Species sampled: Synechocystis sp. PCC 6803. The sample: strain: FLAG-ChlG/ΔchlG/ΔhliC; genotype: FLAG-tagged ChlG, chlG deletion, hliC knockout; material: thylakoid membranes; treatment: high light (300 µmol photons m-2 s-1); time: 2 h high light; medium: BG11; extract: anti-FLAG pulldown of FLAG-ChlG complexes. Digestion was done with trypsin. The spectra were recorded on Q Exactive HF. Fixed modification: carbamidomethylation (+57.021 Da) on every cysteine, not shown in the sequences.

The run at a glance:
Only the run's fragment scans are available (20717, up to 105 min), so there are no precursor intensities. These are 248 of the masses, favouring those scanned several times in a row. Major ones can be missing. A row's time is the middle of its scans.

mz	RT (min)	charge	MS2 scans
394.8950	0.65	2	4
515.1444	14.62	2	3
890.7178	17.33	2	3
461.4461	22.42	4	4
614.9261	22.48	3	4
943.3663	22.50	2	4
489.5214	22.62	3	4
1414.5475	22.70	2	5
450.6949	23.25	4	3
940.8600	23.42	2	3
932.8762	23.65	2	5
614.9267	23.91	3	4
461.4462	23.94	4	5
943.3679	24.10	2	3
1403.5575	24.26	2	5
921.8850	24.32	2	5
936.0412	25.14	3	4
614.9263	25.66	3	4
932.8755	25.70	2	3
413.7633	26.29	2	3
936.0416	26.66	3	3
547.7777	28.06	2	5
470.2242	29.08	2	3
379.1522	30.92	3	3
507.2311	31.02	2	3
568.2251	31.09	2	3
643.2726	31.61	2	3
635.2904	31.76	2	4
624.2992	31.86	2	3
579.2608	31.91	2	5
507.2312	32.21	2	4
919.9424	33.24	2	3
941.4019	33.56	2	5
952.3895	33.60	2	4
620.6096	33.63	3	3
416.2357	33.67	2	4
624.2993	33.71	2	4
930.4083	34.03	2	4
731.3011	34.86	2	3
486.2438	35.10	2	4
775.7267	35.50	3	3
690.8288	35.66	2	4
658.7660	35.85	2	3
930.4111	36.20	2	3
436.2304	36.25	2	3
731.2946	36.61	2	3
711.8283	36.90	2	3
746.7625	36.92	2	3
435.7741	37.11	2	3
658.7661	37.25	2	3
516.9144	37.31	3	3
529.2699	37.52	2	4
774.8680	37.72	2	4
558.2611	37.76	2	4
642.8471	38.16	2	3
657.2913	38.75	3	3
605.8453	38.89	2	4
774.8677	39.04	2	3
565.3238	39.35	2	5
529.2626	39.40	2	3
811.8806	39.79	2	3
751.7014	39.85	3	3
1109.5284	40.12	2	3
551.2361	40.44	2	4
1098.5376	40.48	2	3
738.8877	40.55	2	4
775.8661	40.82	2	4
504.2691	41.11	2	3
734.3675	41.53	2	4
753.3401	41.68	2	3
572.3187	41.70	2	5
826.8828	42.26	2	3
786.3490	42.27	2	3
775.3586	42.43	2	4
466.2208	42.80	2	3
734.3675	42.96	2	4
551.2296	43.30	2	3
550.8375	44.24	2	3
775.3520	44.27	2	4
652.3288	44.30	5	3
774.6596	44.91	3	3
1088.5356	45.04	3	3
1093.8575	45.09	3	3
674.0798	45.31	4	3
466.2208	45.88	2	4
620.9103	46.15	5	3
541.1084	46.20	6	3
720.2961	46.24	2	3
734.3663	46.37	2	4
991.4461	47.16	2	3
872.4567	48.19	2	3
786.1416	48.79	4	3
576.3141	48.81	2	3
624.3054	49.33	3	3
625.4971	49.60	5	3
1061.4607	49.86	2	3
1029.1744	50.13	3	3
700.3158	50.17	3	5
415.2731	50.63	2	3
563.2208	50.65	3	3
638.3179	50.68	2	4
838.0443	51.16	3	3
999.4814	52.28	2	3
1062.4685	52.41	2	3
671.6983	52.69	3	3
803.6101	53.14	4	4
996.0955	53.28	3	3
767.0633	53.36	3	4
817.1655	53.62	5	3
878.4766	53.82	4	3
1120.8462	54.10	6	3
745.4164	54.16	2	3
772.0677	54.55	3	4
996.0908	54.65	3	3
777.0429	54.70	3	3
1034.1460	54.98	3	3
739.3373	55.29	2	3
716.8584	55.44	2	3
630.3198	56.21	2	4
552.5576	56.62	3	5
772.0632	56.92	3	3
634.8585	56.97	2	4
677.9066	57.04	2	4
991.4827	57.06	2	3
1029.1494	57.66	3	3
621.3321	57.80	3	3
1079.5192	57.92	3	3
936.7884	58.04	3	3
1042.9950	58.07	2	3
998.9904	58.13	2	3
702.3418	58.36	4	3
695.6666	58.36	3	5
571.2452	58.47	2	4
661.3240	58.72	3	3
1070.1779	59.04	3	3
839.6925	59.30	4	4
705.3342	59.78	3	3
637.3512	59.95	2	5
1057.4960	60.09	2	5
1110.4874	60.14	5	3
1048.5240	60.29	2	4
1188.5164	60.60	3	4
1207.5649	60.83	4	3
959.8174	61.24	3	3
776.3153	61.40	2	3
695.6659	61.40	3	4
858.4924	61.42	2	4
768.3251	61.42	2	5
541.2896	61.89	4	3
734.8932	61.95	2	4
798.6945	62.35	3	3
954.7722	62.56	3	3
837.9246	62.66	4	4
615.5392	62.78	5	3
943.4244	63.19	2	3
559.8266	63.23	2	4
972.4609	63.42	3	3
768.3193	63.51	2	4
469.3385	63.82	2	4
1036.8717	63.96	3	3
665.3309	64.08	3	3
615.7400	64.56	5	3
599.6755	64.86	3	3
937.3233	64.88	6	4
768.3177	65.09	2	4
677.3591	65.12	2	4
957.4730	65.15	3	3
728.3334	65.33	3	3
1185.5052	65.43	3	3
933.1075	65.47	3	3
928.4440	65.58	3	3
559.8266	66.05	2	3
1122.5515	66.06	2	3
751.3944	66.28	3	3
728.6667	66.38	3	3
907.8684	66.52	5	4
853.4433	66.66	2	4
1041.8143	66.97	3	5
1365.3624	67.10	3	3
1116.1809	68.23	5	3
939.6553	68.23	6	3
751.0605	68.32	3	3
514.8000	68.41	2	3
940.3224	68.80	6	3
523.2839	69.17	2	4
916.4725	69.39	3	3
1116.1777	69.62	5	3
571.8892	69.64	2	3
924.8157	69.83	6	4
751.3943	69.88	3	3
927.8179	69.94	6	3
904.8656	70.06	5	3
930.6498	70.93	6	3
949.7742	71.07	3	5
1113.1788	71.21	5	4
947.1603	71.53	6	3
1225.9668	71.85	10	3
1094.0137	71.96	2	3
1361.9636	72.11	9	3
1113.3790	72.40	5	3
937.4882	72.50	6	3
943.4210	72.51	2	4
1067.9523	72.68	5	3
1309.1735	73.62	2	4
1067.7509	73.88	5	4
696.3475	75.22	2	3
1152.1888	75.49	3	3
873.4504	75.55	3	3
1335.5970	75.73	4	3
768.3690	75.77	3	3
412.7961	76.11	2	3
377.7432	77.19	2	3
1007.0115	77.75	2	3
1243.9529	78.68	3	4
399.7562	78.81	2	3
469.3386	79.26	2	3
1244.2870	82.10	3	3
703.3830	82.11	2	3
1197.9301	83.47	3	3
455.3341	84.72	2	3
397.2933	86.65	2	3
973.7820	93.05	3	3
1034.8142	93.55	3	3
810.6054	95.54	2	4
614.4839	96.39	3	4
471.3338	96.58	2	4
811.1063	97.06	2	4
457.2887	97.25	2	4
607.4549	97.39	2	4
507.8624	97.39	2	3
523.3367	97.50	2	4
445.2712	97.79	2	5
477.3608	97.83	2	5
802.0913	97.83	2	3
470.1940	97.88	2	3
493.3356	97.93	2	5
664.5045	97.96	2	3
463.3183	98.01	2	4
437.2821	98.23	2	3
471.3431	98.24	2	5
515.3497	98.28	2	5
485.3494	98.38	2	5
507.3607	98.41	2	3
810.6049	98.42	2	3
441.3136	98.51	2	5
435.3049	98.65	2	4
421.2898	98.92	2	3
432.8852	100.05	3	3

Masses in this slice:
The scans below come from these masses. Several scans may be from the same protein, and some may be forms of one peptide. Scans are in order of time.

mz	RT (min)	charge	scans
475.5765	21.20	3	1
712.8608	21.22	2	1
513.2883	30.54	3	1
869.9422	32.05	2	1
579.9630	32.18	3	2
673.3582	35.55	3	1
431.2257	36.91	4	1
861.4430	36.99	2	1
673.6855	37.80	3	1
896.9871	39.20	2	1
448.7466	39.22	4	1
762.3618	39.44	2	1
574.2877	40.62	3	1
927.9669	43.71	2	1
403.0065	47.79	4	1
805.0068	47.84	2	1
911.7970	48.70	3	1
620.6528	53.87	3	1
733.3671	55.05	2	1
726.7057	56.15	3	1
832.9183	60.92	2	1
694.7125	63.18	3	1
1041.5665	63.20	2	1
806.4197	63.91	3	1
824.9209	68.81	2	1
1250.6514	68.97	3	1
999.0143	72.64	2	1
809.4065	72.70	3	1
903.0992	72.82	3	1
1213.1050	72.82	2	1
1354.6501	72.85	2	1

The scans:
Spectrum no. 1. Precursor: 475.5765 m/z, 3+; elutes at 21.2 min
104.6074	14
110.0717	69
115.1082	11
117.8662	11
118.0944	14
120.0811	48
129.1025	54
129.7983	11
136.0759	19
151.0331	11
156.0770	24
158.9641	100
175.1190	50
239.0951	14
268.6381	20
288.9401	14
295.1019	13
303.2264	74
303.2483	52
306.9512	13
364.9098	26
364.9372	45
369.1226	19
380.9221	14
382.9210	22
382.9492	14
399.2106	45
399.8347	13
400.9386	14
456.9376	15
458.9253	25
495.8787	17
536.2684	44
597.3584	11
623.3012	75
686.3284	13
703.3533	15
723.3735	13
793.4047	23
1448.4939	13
Peak annotations: H immonium 110.07, F immonium 120.08, y1 175.12, y4(2+) 268.64, y3 399.21, y4 536.27, y5 623.30, b7-17 686.33, b7 703.35, y7 793.40
Peptide call: KANNGFAVSHSHR (0.99)
Source protein: Large ribosomal subunit protein bL28 (rpmB, P72851)

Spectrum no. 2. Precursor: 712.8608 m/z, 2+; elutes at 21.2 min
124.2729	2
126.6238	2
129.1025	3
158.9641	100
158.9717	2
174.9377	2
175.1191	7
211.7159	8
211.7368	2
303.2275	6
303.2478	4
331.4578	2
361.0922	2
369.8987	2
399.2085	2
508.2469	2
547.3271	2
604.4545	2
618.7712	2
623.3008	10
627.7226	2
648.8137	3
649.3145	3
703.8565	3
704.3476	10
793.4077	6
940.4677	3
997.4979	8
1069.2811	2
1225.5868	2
Same neutral mass as scan 1, in a different charge state and at about the same time. Recurring here: scan 1's y1, y3, y5 and y7.
Peak annotations: y1 175.12, y3 399.21, y5 623.30, y12(2+) 648.81, y12(2+) 13C 649.31, precursor-18(2+) 703.86, precursor-17(2+) 704.35, y7 793.41, y8 940.47, y9 997.50, y11 1225.59
Peptide call: KANNGFAVSHSHR (0.99)
Source protein: Large ribosomal subunit protein bL28 (rpmB, P72851)

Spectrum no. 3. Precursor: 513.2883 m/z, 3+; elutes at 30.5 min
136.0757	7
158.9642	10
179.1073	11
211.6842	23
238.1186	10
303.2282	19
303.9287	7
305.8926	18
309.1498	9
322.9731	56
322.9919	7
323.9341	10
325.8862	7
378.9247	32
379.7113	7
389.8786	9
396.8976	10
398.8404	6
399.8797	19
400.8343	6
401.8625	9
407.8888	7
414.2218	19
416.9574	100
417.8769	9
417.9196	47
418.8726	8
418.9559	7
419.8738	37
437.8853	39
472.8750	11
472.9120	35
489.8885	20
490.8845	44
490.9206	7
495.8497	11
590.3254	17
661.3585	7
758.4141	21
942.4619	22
Peak annotations: -
Peptide call: unknown

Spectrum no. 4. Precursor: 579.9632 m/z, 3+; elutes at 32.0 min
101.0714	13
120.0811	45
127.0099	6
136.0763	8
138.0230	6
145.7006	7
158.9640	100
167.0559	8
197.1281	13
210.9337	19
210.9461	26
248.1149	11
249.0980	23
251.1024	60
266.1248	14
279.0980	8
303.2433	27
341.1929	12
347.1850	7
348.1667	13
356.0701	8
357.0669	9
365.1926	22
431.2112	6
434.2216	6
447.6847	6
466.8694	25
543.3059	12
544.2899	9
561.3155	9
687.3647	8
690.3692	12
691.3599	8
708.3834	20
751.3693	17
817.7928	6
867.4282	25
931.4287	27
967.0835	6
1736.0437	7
Peak annotations: a1 101.07, F immonium 120.08, b2-18 248.11, b2-17 249.10, b2 266.12, y3 341.19, b3-18 347.19, b3-17 348.17, b3 365.19, b5-18 543.31, b5-17 544.29, b5 561.32, b6-18 690.37, b6-17 691.36, b6 708.38, y8-64 867.43, y8 931.43
Peptide call: QHVPVFVSEQM[+15.9949]VGHK (0.90)
Source protein: Small ribosomal subunit protein uS19 (rpsS, P73316)

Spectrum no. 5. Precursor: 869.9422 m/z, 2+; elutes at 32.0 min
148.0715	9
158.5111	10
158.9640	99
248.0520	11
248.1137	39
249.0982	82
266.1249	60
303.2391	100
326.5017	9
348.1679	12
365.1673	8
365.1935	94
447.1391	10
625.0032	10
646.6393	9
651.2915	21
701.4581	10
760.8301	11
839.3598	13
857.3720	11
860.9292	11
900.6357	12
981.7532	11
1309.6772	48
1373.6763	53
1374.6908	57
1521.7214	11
Peak annotations: b2-18 248.11, b2-17 249.10, b2 266.12, b3-17 348.17, b3 365.19, precursor-17(2+) 860.93, y12 1373.68, y12 13C 1374.69
Peptide call: QHVPVFVSEQM[+15.9949]VGHK at M+1 (0.60)
Source protein: Small ribosomal subunit protein uS19 (rpsS, P73316), if the peptide is right

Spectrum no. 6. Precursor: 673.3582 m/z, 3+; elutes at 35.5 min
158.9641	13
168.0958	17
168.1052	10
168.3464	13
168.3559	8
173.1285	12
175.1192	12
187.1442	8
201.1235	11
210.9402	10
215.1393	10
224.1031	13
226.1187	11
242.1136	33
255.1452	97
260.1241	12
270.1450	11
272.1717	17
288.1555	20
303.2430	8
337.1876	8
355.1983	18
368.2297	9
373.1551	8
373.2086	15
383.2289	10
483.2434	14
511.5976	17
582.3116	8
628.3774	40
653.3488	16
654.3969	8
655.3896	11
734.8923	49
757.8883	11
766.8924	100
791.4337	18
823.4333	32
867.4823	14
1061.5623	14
Peak annotations: y1 175.12, b3-18 242.11, b3 260.12, b4-18 355.20, int(PQM[+15.9949]) 373.16, b4 373.21, y4 483.24, y5 582.31, y6 653.35, y14-64(2+) 734.89, y14-18(2+) 757.89, y14(2+) 766.89, y15-64(2+) 791.43, y15(2+) 823.43, y8 867.48, y10 1061.56
Peptide call: ASTILPQM[+15.9949]VGHTIAVHNGR (0.99)
Source protein: Small ribosomal subunit protein uS19 (rpsS, P73316)

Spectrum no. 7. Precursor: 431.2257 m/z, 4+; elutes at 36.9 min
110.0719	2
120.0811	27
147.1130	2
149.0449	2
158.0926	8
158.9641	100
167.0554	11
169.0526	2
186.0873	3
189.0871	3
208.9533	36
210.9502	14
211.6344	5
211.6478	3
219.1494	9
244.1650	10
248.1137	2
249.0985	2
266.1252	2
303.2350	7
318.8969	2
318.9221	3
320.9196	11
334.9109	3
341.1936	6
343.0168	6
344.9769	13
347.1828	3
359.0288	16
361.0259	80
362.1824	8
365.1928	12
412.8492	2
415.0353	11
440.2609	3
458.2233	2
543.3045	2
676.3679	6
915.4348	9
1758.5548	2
Against scan 4, the neutral mass is about 15.99 Da lighter. Recurring here: that scan's b2, b3 and y3. Shifted by that mass: that scan's y8 to 915.43.
Peak annotations: H immonium 110.07, F immonium 120.08, y1 147.11, b2-18 248.11, b2-17 249.10, b2 266.13, y3 341.19, b3-18 347.18, b3 365.19, y4 440.26, y8(2+) 458.22, b5-18 543.30, y8 915.43
Peptide call: QHVPVFVSEQMVGHK (0.90)
Source protein: Small ribosomal subunit protein uS19 (rpsS, P73316)

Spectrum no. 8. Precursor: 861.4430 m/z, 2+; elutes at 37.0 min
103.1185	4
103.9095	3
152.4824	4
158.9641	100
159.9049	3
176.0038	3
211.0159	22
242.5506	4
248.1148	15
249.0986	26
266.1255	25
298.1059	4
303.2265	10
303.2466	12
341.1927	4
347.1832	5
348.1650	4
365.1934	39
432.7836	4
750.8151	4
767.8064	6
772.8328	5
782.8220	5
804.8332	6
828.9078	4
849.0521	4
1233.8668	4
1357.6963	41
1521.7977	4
Same neutral mass as scan 7, at another charge and at about the same time. Recurring here: that scan's b2, b3 and y3.
Peak annotations: b2-18 248.11, b2-17 249.10, b2 266.13, y3 341.19, b3-18 347.18, b3-17 348.17, b3 365.19, y12 1357.70
Peptide call: QHVPVFVSEQMVGHK (0.60)
Source protein: Small ribosomal subunit protein uS19 (rpsS, P73316), if the peptide is right

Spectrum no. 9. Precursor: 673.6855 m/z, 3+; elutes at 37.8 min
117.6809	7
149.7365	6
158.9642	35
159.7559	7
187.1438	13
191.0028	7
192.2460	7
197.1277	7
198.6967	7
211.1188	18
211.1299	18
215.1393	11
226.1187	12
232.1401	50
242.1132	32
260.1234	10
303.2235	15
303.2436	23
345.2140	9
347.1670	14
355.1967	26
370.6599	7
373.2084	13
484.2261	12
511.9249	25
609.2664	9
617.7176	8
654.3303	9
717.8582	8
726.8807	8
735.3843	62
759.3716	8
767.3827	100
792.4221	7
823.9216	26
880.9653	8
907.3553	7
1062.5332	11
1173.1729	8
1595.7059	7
Against scan 6, the neutral mass is about 0.98 Da heavier. The peaks in common include that scan's b3 and b4. Moved by the same mass, divided by the ion's charge: that scan's y4 to 484.23, y6 to 654.33, y10 to 1062.53, y14(2+) to 767.38, y15(2+) to 823.92.
Peak annotations: int(TI-28) 187.14, int(TI-18) 197.13, int(TI) 215.14, int(PQ) 226.12, y2 232.14, b3-18 242.11, b3 260.12, a4 345.21, y3 347.17, b4-18 355.20, b4 373.21, y4 484.23, y6 654.33, y14-64(2+) 735.38, y14(2+) 767.38, y15(2+) 823.92, y10 1062.53
Peptide call: ASTILPQM[+15.9949]VGHTIAVHN[+0.9840]GR (0.90)
Source protein: Small ribosomal subunit protein uS19 (rpsS, P73316)

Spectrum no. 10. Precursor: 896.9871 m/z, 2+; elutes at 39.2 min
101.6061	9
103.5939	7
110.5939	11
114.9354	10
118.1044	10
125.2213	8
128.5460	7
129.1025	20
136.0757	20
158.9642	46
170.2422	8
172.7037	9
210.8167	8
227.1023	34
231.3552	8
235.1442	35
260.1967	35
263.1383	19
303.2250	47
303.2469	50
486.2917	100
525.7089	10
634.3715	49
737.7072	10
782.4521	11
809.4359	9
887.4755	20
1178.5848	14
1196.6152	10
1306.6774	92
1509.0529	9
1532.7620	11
Peak annotations: y1-18 129.10, Y immonium 136.08, int(PE) 227.10, a2 235.14, y2 260.20, b2 263.14, y4 486.29, y11(2+) 634.37, precursor-18(2+) 887.48, b10 1178.58, b11 1306.68, b13 1532.76
Peptide call: YVFDVRPEATKPEIK at M+1 (0.85)
Source protein: Large ribosomal subunit protein uL23 (rplW, P73318)

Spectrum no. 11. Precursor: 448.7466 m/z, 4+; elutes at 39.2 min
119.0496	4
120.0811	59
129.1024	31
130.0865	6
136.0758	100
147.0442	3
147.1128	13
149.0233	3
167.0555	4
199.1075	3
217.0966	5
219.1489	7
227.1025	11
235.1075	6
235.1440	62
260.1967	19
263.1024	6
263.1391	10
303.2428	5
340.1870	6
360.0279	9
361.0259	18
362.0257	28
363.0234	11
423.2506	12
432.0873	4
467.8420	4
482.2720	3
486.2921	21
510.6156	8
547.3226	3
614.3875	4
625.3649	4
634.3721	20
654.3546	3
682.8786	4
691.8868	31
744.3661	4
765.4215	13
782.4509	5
Peak annotations: F immonium 120.08, y1-18 129.10, y1-17 130.09, Y immonium 136.08, y1 147.11, int(PE-28) 199.11, int(PE) 227.10, int(FD-28) 235.11, a2 235.14, y2 260.20, int(FD) 263.10, b2 263.14, int(PEI) 340.19, y11(3+) 423.25, int(VRPE) 482.27, y4 486.29, y13(3+) 510.62, y5 614.39, y11-18(2+) 625.36, y11(2+) 634.37, y12-18(2+) 682.88, y12(2+) 691.89, y13(2+) 765.42
Peptide call: YVFDVRPEATKPEIK (0.99)
Source protein: Large ribosomal subunit protein uL23 (rplW, P73318)

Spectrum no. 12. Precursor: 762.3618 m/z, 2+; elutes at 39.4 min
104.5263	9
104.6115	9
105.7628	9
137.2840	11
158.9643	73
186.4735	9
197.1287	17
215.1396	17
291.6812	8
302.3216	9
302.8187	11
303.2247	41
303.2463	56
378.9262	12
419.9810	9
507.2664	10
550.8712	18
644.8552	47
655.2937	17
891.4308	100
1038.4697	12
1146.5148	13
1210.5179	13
Peak annotations: b2-18 197.13, b2 215.14, y5 507.27, y13(2+) 655.29, y9 891.43, y10 1038.47, y12-64 1146.51, y12 1210.52
Peptide call: LTVGDM[+15.9949]PTGEGGFAR (0.90)
Source protein: Sll1940 protein (sll1940, P73080)

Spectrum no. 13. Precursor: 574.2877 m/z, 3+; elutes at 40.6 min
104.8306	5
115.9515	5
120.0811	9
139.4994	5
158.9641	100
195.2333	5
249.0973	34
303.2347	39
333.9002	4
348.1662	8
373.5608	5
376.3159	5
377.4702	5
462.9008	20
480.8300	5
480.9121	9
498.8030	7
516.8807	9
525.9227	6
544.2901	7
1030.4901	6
Compared with scan 4, the neutral mass is about 17.03 Da lighter. Shifted by that mass: scan 4's b2 to 249.10, b3 to 348.17, b5 to 544.29.
Peak annotations: F immonium 120.08, b2 249.10, b3 348.17, b5 544.29, y9 1030.49
Peptide call: [-17.0265]-QHVPVFVSEQM[+15.9949]VGHK (0.90)
Source protein: Small ribosomal subunit protein uS19 (rpsS, P73316)

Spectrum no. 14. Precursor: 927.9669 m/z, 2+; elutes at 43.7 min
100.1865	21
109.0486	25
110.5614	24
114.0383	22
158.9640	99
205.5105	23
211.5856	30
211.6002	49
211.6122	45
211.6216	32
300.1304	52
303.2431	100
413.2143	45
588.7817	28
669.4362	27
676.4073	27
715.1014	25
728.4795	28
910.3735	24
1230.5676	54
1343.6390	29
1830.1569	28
Peak annotations: b3 300.13, b4 413.21, y11 1230.57, y12 1343.64
Peptide call: NGQIVIGSTYTQEM[+15.9949]GLK (0.90)
Source protein: Sll0359 protein (sll0359, P74426)

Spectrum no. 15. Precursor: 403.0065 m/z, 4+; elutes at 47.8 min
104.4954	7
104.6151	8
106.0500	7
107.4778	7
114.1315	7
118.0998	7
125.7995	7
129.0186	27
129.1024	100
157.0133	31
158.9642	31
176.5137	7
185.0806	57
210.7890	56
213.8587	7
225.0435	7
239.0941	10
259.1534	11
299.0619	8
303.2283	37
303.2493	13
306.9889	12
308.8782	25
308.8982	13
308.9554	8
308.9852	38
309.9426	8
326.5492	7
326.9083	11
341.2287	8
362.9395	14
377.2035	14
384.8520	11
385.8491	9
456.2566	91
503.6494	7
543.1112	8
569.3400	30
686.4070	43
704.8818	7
Peak annotations: y1-18 129.10, b3 341.23, y3 377.20, b4 456.26, b5 569.34, y6 686.41
Peptide call: RLADLIIKPIVTEK (0.90)
Source protein: Large ribosomal subunit protein uL23 (rplW, P73318)

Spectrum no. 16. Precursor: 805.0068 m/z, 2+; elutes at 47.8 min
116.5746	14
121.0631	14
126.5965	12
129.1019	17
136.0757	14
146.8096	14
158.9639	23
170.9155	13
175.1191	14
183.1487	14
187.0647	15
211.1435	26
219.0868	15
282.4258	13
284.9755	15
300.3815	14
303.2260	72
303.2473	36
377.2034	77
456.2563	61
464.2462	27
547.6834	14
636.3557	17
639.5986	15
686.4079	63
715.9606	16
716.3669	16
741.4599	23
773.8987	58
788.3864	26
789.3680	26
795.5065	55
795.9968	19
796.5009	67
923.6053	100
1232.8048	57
Same neutral mass as scan 15, at another charge and at about the same time. Shared peaks include scan 15's b4, y3 and y6.
Peak annotations: y1-18 129.10, int(PI-28) 183.15, int(PI) 211.14, y3 377.20, b4 456.26, y6 686.41, b7 795.51, precursor-18(2+) 796.00, precursor-17(2+) 796.50, b8 923.61, b11 1232.80
Peptide call: RLADLIIKPIVTEK (0.90)
Source protein: Large ribosomal subunit protein uL23 (rplW, P73318)

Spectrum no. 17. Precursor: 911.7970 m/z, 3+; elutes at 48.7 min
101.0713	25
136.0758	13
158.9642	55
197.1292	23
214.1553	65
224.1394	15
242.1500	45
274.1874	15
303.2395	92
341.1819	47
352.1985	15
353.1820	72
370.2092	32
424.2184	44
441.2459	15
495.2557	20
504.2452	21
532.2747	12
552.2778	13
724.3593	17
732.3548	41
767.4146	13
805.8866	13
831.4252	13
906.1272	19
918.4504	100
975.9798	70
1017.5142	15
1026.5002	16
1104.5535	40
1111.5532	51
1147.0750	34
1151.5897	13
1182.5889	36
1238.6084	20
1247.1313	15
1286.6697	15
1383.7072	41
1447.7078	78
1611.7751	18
Peak annotations: a1 101.07, Y immonium 136.08, int(PV) 197.13, a2 214.16, b2-18 224.14, b2 242.15, y2 274.19, int(PDK) 341.18, b3-18 352.20, b3-17 353.18, b3 370.21, b4-17 424.22, b4 441.25, b5-17 495.26, int(PDKY) 504.25, y4 532.27, b6-17 552.28, y13(2+) 724.36, y6 732.35, y14(2+) 805.89, y7 831.43, precursor-17(3+) 906.13, y8 918.45, y17(2+) 975.98, y9 1017.51, y18(2+) 1026.50, y10 1104.55, y20(2+) 1111.55, y21(2+) 1147.08, y22(2+) 1182.59, b12 1286.67, y13-64 1383.71, y13 1447.71
Peptide call: QIQAAGLTPDKYPVM[+15.9949]SVSVAEEEVR (0.99)
Source protein: Negative aliphatic amidase regulator (amiC, P74390)

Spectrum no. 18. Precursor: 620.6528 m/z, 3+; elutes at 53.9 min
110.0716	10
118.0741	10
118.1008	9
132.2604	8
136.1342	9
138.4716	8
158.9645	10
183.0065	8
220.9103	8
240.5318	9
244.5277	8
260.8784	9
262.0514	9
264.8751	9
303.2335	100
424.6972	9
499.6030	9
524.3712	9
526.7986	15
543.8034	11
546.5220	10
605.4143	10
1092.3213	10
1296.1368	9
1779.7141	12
Peak annotations: -
Peptide call: none found

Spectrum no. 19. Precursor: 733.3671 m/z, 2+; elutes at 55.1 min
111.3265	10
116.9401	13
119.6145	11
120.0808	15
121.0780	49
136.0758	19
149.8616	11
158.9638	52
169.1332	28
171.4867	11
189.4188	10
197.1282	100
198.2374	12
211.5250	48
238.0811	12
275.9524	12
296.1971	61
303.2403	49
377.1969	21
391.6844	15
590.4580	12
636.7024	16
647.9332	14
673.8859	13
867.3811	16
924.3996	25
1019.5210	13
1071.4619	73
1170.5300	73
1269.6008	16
Peak annotations: F immonium 120.08, a2 169.13, b2 197.13, b3 296.20, y7 867.38, y8 924.40, y9 1071.46, y10 1170.53, y11 1269.60
Peptide call: VPVVFGCWTSASR (0.90)
Source protein: Negative aliphatic amidase regulator (amiC, P74390)

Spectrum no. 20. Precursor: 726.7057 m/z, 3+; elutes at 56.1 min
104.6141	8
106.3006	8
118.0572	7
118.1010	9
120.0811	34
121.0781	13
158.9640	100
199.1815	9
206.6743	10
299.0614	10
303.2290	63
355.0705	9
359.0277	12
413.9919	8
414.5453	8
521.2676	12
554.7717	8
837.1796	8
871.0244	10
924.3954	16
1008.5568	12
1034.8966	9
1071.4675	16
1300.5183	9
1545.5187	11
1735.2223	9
Compared with scan 19, the neutral mass is about 712.38 Da heavier. Shared peaks include scan 19's y8 and y9. Moved by the same mass: that scan's b3 to 1008.56 (b9 here).
Peak annotations: F immonium 120.08, a2 199.18, y5 521.27, y8 924.40, b9 1008.56, y9 1071.47
Peptide call: LIDQDKVPVVFGCWTSASR (0.60)
Source protein: Negative aliphatic amidase regulator (amiC, P74390), if the peptide is right

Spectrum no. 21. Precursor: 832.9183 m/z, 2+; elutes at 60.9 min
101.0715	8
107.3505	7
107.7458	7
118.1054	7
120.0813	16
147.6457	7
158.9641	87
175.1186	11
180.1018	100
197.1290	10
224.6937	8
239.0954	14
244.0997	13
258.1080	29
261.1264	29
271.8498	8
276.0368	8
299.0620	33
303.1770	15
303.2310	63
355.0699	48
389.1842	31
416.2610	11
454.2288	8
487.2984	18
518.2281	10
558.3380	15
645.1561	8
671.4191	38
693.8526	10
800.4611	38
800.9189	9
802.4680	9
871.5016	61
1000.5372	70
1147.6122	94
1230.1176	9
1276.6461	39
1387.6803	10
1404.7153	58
Peak annotations: Q immonium 101.07, F immonium 120.08, y1 175.12, b2-64 197.13, int(QE) 258.11, b2 261.13, y3 303.18, b3 389.18, y4 416.26, b4-64 454.23, y5 487.30, b4 518.23, y6 558.34, y7 671.42, y13-18(2+) 693.85, y8 800.46, precursor-64(2+) 800.92, y9 871.50, y10 1000.54, y11 1147.61, y12 1276.65, y13-17 1387.68, y13 1404.72
Peptide call: LM[+15.9949]QEFEAELAALGAR (0.99)
Source protein: Slr1841 protein (slr1841, P73409)

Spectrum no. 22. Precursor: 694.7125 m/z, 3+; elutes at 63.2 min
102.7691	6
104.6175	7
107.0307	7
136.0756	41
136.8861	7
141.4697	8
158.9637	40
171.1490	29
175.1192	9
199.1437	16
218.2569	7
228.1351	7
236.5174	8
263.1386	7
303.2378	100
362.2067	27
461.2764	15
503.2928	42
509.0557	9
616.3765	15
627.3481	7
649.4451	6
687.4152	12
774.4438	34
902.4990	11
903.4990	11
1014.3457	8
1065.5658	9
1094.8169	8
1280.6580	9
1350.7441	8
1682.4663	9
Peak annotations: Y immonium 136.08, a2 171.15, y1 175.12, b2 199.14, int(VY) 263.14, b3 362.21, b4 461.28, y5 503.29, y6 616.38, y7 687.42, y8 774.44, y9 902.50, y9 13C 903.50, y10 1065.57, y12 1280.66
Peptide call: VVYVVLESQYQSALSAAVR (0.99)
Source protein: magnesium chelatase (chlH, P73020)

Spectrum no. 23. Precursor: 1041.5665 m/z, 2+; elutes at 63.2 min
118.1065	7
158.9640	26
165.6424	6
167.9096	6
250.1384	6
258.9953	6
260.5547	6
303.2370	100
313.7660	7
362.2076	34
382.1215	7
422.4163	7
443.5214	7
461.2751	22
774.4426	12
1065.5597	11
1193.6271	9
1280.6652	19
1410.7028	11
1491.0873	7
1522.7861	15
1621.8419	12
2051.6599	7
The same neutral mass as scan 22, in a different charge state and at about the same time. Recurring here: that scan's b3, b4, y8, y10 and y12.
Peak annotations: b3 362.21, b4 461.28, y8 774.44, y10 1065.56, y11 1193.63, y12 1280.67, y14 1522.79, y15 1621.84
Peptide call: VVYVVLESQYQSALSAAVR (0.90)
Source protein: magnesium chelatase (chlH, P73020)

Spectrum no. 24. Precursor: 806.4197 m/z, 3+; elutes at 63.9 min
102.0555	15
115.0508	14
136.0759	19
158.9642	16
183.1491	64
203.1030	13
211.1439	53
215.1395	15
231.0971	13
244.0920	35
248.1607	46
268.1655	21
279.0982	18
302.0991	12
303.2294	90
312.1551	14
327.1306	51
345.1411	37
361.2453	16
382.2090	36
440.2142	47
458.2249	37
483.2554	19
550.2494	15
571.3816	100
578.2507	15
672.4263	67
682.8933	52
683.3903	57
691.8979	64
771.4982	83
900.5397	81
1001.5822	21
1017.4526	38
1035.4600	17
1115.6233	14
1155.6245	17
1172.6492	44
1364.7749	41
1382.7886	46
Peak annotations: E immonium 102.06, b2 115.05, Y immonium 136.08, int(LP-28) 183.15, int(ET-28) 203.10, int(LP) 211.14, int(TL) 215.14, int(ET) 231.10, b3 244.09, y2 248.16, int(PLG) 268.17, int(DY) 279.10, int(GED) 302.10, b4-18 327.13, b4 345.14, y3 361.25, int(PLGN) 382.21, b5-18 440.21, b5 458.22, int(PLGNT) 483.26, y5 571.38, y6 672.43, y13-18(2+) 682.89, y13-17(2+) 683.39, y13(2+) 691.90, y7 771.50, y8 900.54, y9 1001.58, b10-18 1017.45, b10 1035.46, y10 1115.62, y11-17 1155.62, y11 1172.65, y13-18 1364.77, y13 1382.79
Peptide call: GGETLGEDYLPLGNTEVTPIITK (0.99)
Source protein: Negative aliphatic amidase regulator (amiC, P74390)

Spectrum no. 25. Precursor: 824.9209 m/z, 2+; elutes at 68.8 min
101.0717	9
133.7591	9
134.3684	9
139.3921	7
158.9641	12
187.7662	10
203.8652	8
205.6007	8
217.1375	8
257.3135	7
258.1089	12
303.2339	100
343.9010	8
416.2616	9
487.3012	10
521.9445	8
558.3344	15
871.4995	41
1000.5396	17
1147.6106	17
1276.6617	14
Against scan 21, this peptide measures about 15.99 Da lighter. Recurring here: that scan's y4, y5, y6, y9, y10, y11 and y12.
Peak annotations: Q immonium 101.07, a2 217.14, y4 416.26, y5 487.30, y6 558.33, y9 871.50, y10 1000.54, y11 1147.61, y12 1276.66
Peptide call: LMQEFEAELAALGAR (0.99)
Source protein: Slr1841 protein (slr1841, P73409)

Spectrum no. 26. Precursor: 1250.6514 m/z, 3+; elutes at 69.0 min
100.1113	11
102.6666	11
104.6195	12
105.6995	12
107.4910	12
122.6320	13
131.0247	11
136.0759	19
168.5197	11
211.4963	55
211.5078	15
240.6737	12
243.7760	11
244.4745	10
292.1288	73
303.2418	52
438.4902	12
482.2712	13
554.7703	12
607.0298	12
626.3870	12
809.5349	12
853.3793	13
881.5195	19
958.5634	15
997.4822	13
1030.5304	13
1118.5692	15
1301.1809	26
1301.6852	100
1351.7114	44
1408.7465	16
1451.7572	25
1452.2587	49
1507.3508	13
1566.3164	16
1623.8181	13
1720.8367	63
Peak annotations: Y immonium 136.08, b2 292.13, b9-18 1030.53, y24(2+) 1301.18, y25(2+) 1351.71, y27(2+) 1451.76, y27(2+) 13C 1452.26, y15 1623.82, y16 1720.84
Peptide call: YQLTDNLSITPGVIWISKPEQTTNATDAFIGTVR (0.60)
Source protein: Slr1841 protein (slr1841, P73409), if the peptide is right

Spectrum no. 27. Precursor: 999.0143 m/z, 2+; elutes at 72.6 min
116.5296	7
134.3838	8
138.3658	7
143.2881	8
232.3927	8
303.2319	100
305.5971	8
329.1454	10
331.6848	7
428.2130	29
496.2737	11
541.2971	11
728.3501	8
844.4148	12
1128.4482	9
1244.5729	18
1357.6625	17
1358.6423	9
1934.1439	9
Peak annotations: b3 329.15, b4 428.21, b5 541.30, y8 844.41, y12 1244.57, y13 1357.66
Peptide call: DVNVLVLGEDVGLYGGSYK (0.90)
Source protein: Pyruvate dehydrogenase E1 beta subunit (pdhB, P73405)

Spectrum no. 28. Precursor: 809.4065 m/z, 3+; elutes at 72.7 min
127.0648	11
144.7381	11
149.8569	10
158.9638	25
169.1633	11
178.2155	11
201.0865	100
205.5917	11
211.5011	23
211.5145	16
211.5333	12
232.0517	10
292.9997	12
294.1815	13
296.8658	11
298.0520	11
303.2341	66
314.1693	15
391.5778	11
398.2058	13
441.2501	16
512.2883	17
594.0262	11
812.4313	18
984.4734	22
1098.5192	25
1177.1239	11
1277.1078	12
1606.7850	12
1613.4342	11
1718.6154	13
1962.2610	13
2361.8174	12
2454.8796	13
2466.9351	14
Peak annotations: b2 201.09, y2 294.18, b3 314.17, y7-17(2+) 398.21, y3 441.25, y4 512.29, y7 812.43, y9 984.47, y10 1098.52
Peptide call: EALPDGGVIFNTLNGDSNVAFFK at M+1 (0.90)
Source protein: Negative aliphatic amidase regulator (amiC, P74390)

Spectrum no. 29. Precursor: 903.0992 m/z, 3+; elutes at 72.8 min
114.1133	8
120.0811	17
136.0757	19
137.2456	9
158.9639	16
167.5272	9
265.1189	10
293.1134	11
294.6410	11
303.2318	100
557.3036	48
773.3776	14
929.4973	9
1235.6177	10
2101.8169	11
Peak annotations: F immonium 120.08, Y immonium 136.08, a2 265.12, b2 293.11, y5 557.30, y7 773.38
Peptide call: EYLLGQFASWNYFQSVDTPANQK at M+1 (0.60)
Source protein: Negative aliphatic amidase regulator (amiC, P74390), if the peptide is right

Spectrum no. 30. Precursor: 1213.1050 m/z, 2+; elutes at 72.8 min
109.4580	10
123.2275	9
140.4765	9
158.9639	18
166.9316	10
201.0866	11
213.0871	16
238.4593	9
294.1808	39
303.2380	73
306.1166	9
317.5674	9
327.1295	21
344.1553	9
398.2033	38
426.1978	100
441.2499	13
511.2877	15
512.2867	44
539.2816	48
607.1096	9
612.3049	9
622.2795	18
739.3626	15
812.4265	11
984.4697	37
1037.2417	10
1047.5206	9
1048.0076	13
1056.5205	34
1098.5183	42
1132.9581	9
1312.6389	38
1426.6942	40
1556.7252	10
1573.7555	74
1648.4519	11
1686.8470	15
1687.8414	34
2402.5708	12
Peak annotations: b2 201.09, int(PD) 213.09, y2 294.18, int(PDGG) 327.13, int(PDGGV) 426.20, y3 441.25, y4 512.29, int(PDGGVI) 539.28, b7-18 622.28, b8 739.36, y7 812.43, y9 984.47, y20-18(2+) 1047.52, y20-17(2+) 1048.01, y20(2+) 1056.52, y10 1098.52, y12 1312.64, y13 1426.69, y14-17 1556.73, y14 1573.76, y15 1686.85
Peptide call: EALPDGGVIFNTLNGDSNVAFFK (0.99)
Source protein: Negative aliphatic amidase regulator (amiC, P74390)

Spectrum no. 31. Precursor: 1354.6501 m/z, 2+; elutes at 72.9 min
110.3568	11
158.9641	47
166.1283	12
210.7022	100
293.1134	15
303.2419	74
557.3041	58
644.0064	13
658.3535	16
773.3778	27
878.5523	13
Peak annotations: b2 293.11, y5 557.30, y6 658.35, y7 773.38
Peptide call: EYLLGQFASWNYFQSVDTPANQK at M+2 (0.60)
Source protein: Negative aliphatic amidase regulator (amiC, P74390), if the peptide is right

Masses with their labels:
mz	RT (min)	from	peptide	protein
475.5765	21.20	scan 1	KANNGFAVSHSHR	rpmB
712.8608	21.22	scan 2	KANNGFAVSHSHR	rpmB
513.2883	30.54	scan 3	unknown	-
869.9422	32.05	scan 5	QHVPVFVSEQM[+15.9949]VGHK at M+1 (uncertain)	rpsS, if the peptide is right
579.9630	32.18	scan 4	QHVPVFVSEQM[+15.9949]VGHK	rpsS
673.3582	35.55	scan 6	ASTILPQM[+15.9949]VGHTIAVHNGR	rpsS
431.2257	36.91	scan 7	QHVPVFVSEQMVGHK	rpsS
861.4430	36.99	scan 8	QHVPVFVSEQMVGHK (uncertain)	rpsS, if the peptide is right
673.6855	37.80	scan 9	ASTILPQM[+15.9949]VGHTIAVHN[+0.9840]GR	rpsS
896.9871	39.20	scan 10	YVFDVRPEATKPEIK at M+1	rplW
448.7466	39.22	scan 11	YVFDVRPEATKPEIK	rplW
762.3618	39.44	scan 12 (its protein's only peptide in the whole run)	LTVGDM[+15.9949]PTGEGGFAR	Sll1940 protein (P73080) (rests on one peptide)
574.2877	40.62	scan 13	[-17.0265]-QHVPVFVSEQM[+15.9949]VGHK	rpsS
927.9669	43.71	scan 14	NGQIVIGSTYTQEM[+15.9949]GLK	Sll0359 protein (P74426)
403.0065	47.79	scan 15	RLADLIIKPIVTEK	rplW
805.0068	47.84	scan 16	RLADLIIKPIVTEK	rplW
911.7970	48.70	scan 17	QIQAAGLTPDKYPVM[+15.9949]SVSVAEEEVR	amiC
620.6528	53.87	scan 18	unknown	-
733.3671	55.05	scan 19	VPVVFGCWTSASR	amiC
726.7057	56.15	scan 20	LIDQDKVPVVFGCWTSASR (uncertain)	amiC, if the peptide is right
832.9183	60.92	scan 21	LM[+15.9949]QEFEAELAALGAR	Slr1841 protein (P73409)
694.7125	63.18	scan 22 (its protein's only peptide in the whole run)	VVYVVLESQYQSALSAAVR	chlH (rests on one peptide)
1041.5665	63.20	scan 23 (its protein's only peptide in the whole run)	VVYVVLESQYQSALSAAVR	chlH (rests on one peptide)
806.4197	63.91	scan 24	GGETLGEDYLPLGNTEVTPIITK	amiC
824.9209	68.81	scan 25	LMQEFEAELAALGAR	Slr1841 protein (P73409)
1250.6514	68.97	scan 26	YQLTDNLSITPGVIWISKPEQTTNATDAFIGTVR (uncertain)	Slr1841 protein (P73409), if the peptide is right
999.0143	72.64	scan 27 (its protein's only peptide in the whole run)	DVNVLVLGEDVGLYGGSYK	pdhB (rests on one peptide)
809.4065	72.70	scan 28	EALPDGGVIFNTLNGDSNVAFFK at M+1	amiC
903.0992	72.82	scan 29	EYLLGQFASWNYFQSVDTPANQK at M+1 (uncertain)	amiC, if the peptide is right
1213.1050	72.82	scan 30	EALPDGGVIFNTLNGDSNVAFFK	amiC
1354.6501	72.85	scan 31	EYLLGQFASWNYFQSVDTPANQK at M+2 (uncertain)	amiC, if the peptide is right

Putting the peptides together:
- Scans 4, 6, 7, 9 and 13: 2 peptides of Small ribosomal subunit protein uS19 (rpsS, P73316). These scans cover residues 37-70 of its 92 residues. Scans 5 and 8 may belong here too.
- Scans 10, 11, 15 and 16: 2 peptides of Large ribosomal subunit protein uL23 (rplW, P73318). These scans cover residues 9-22 and 32-46 of its 101 residues.
- Scans 17, 19, 24, 28 and 30: 4 peptides of Negative aliphatic amidase regulator (amiC, P74390). These scans cover residues 124-136, 216-238 and 241-288 of its 446 residues. Scans 20, 29 and 31 may belong here too.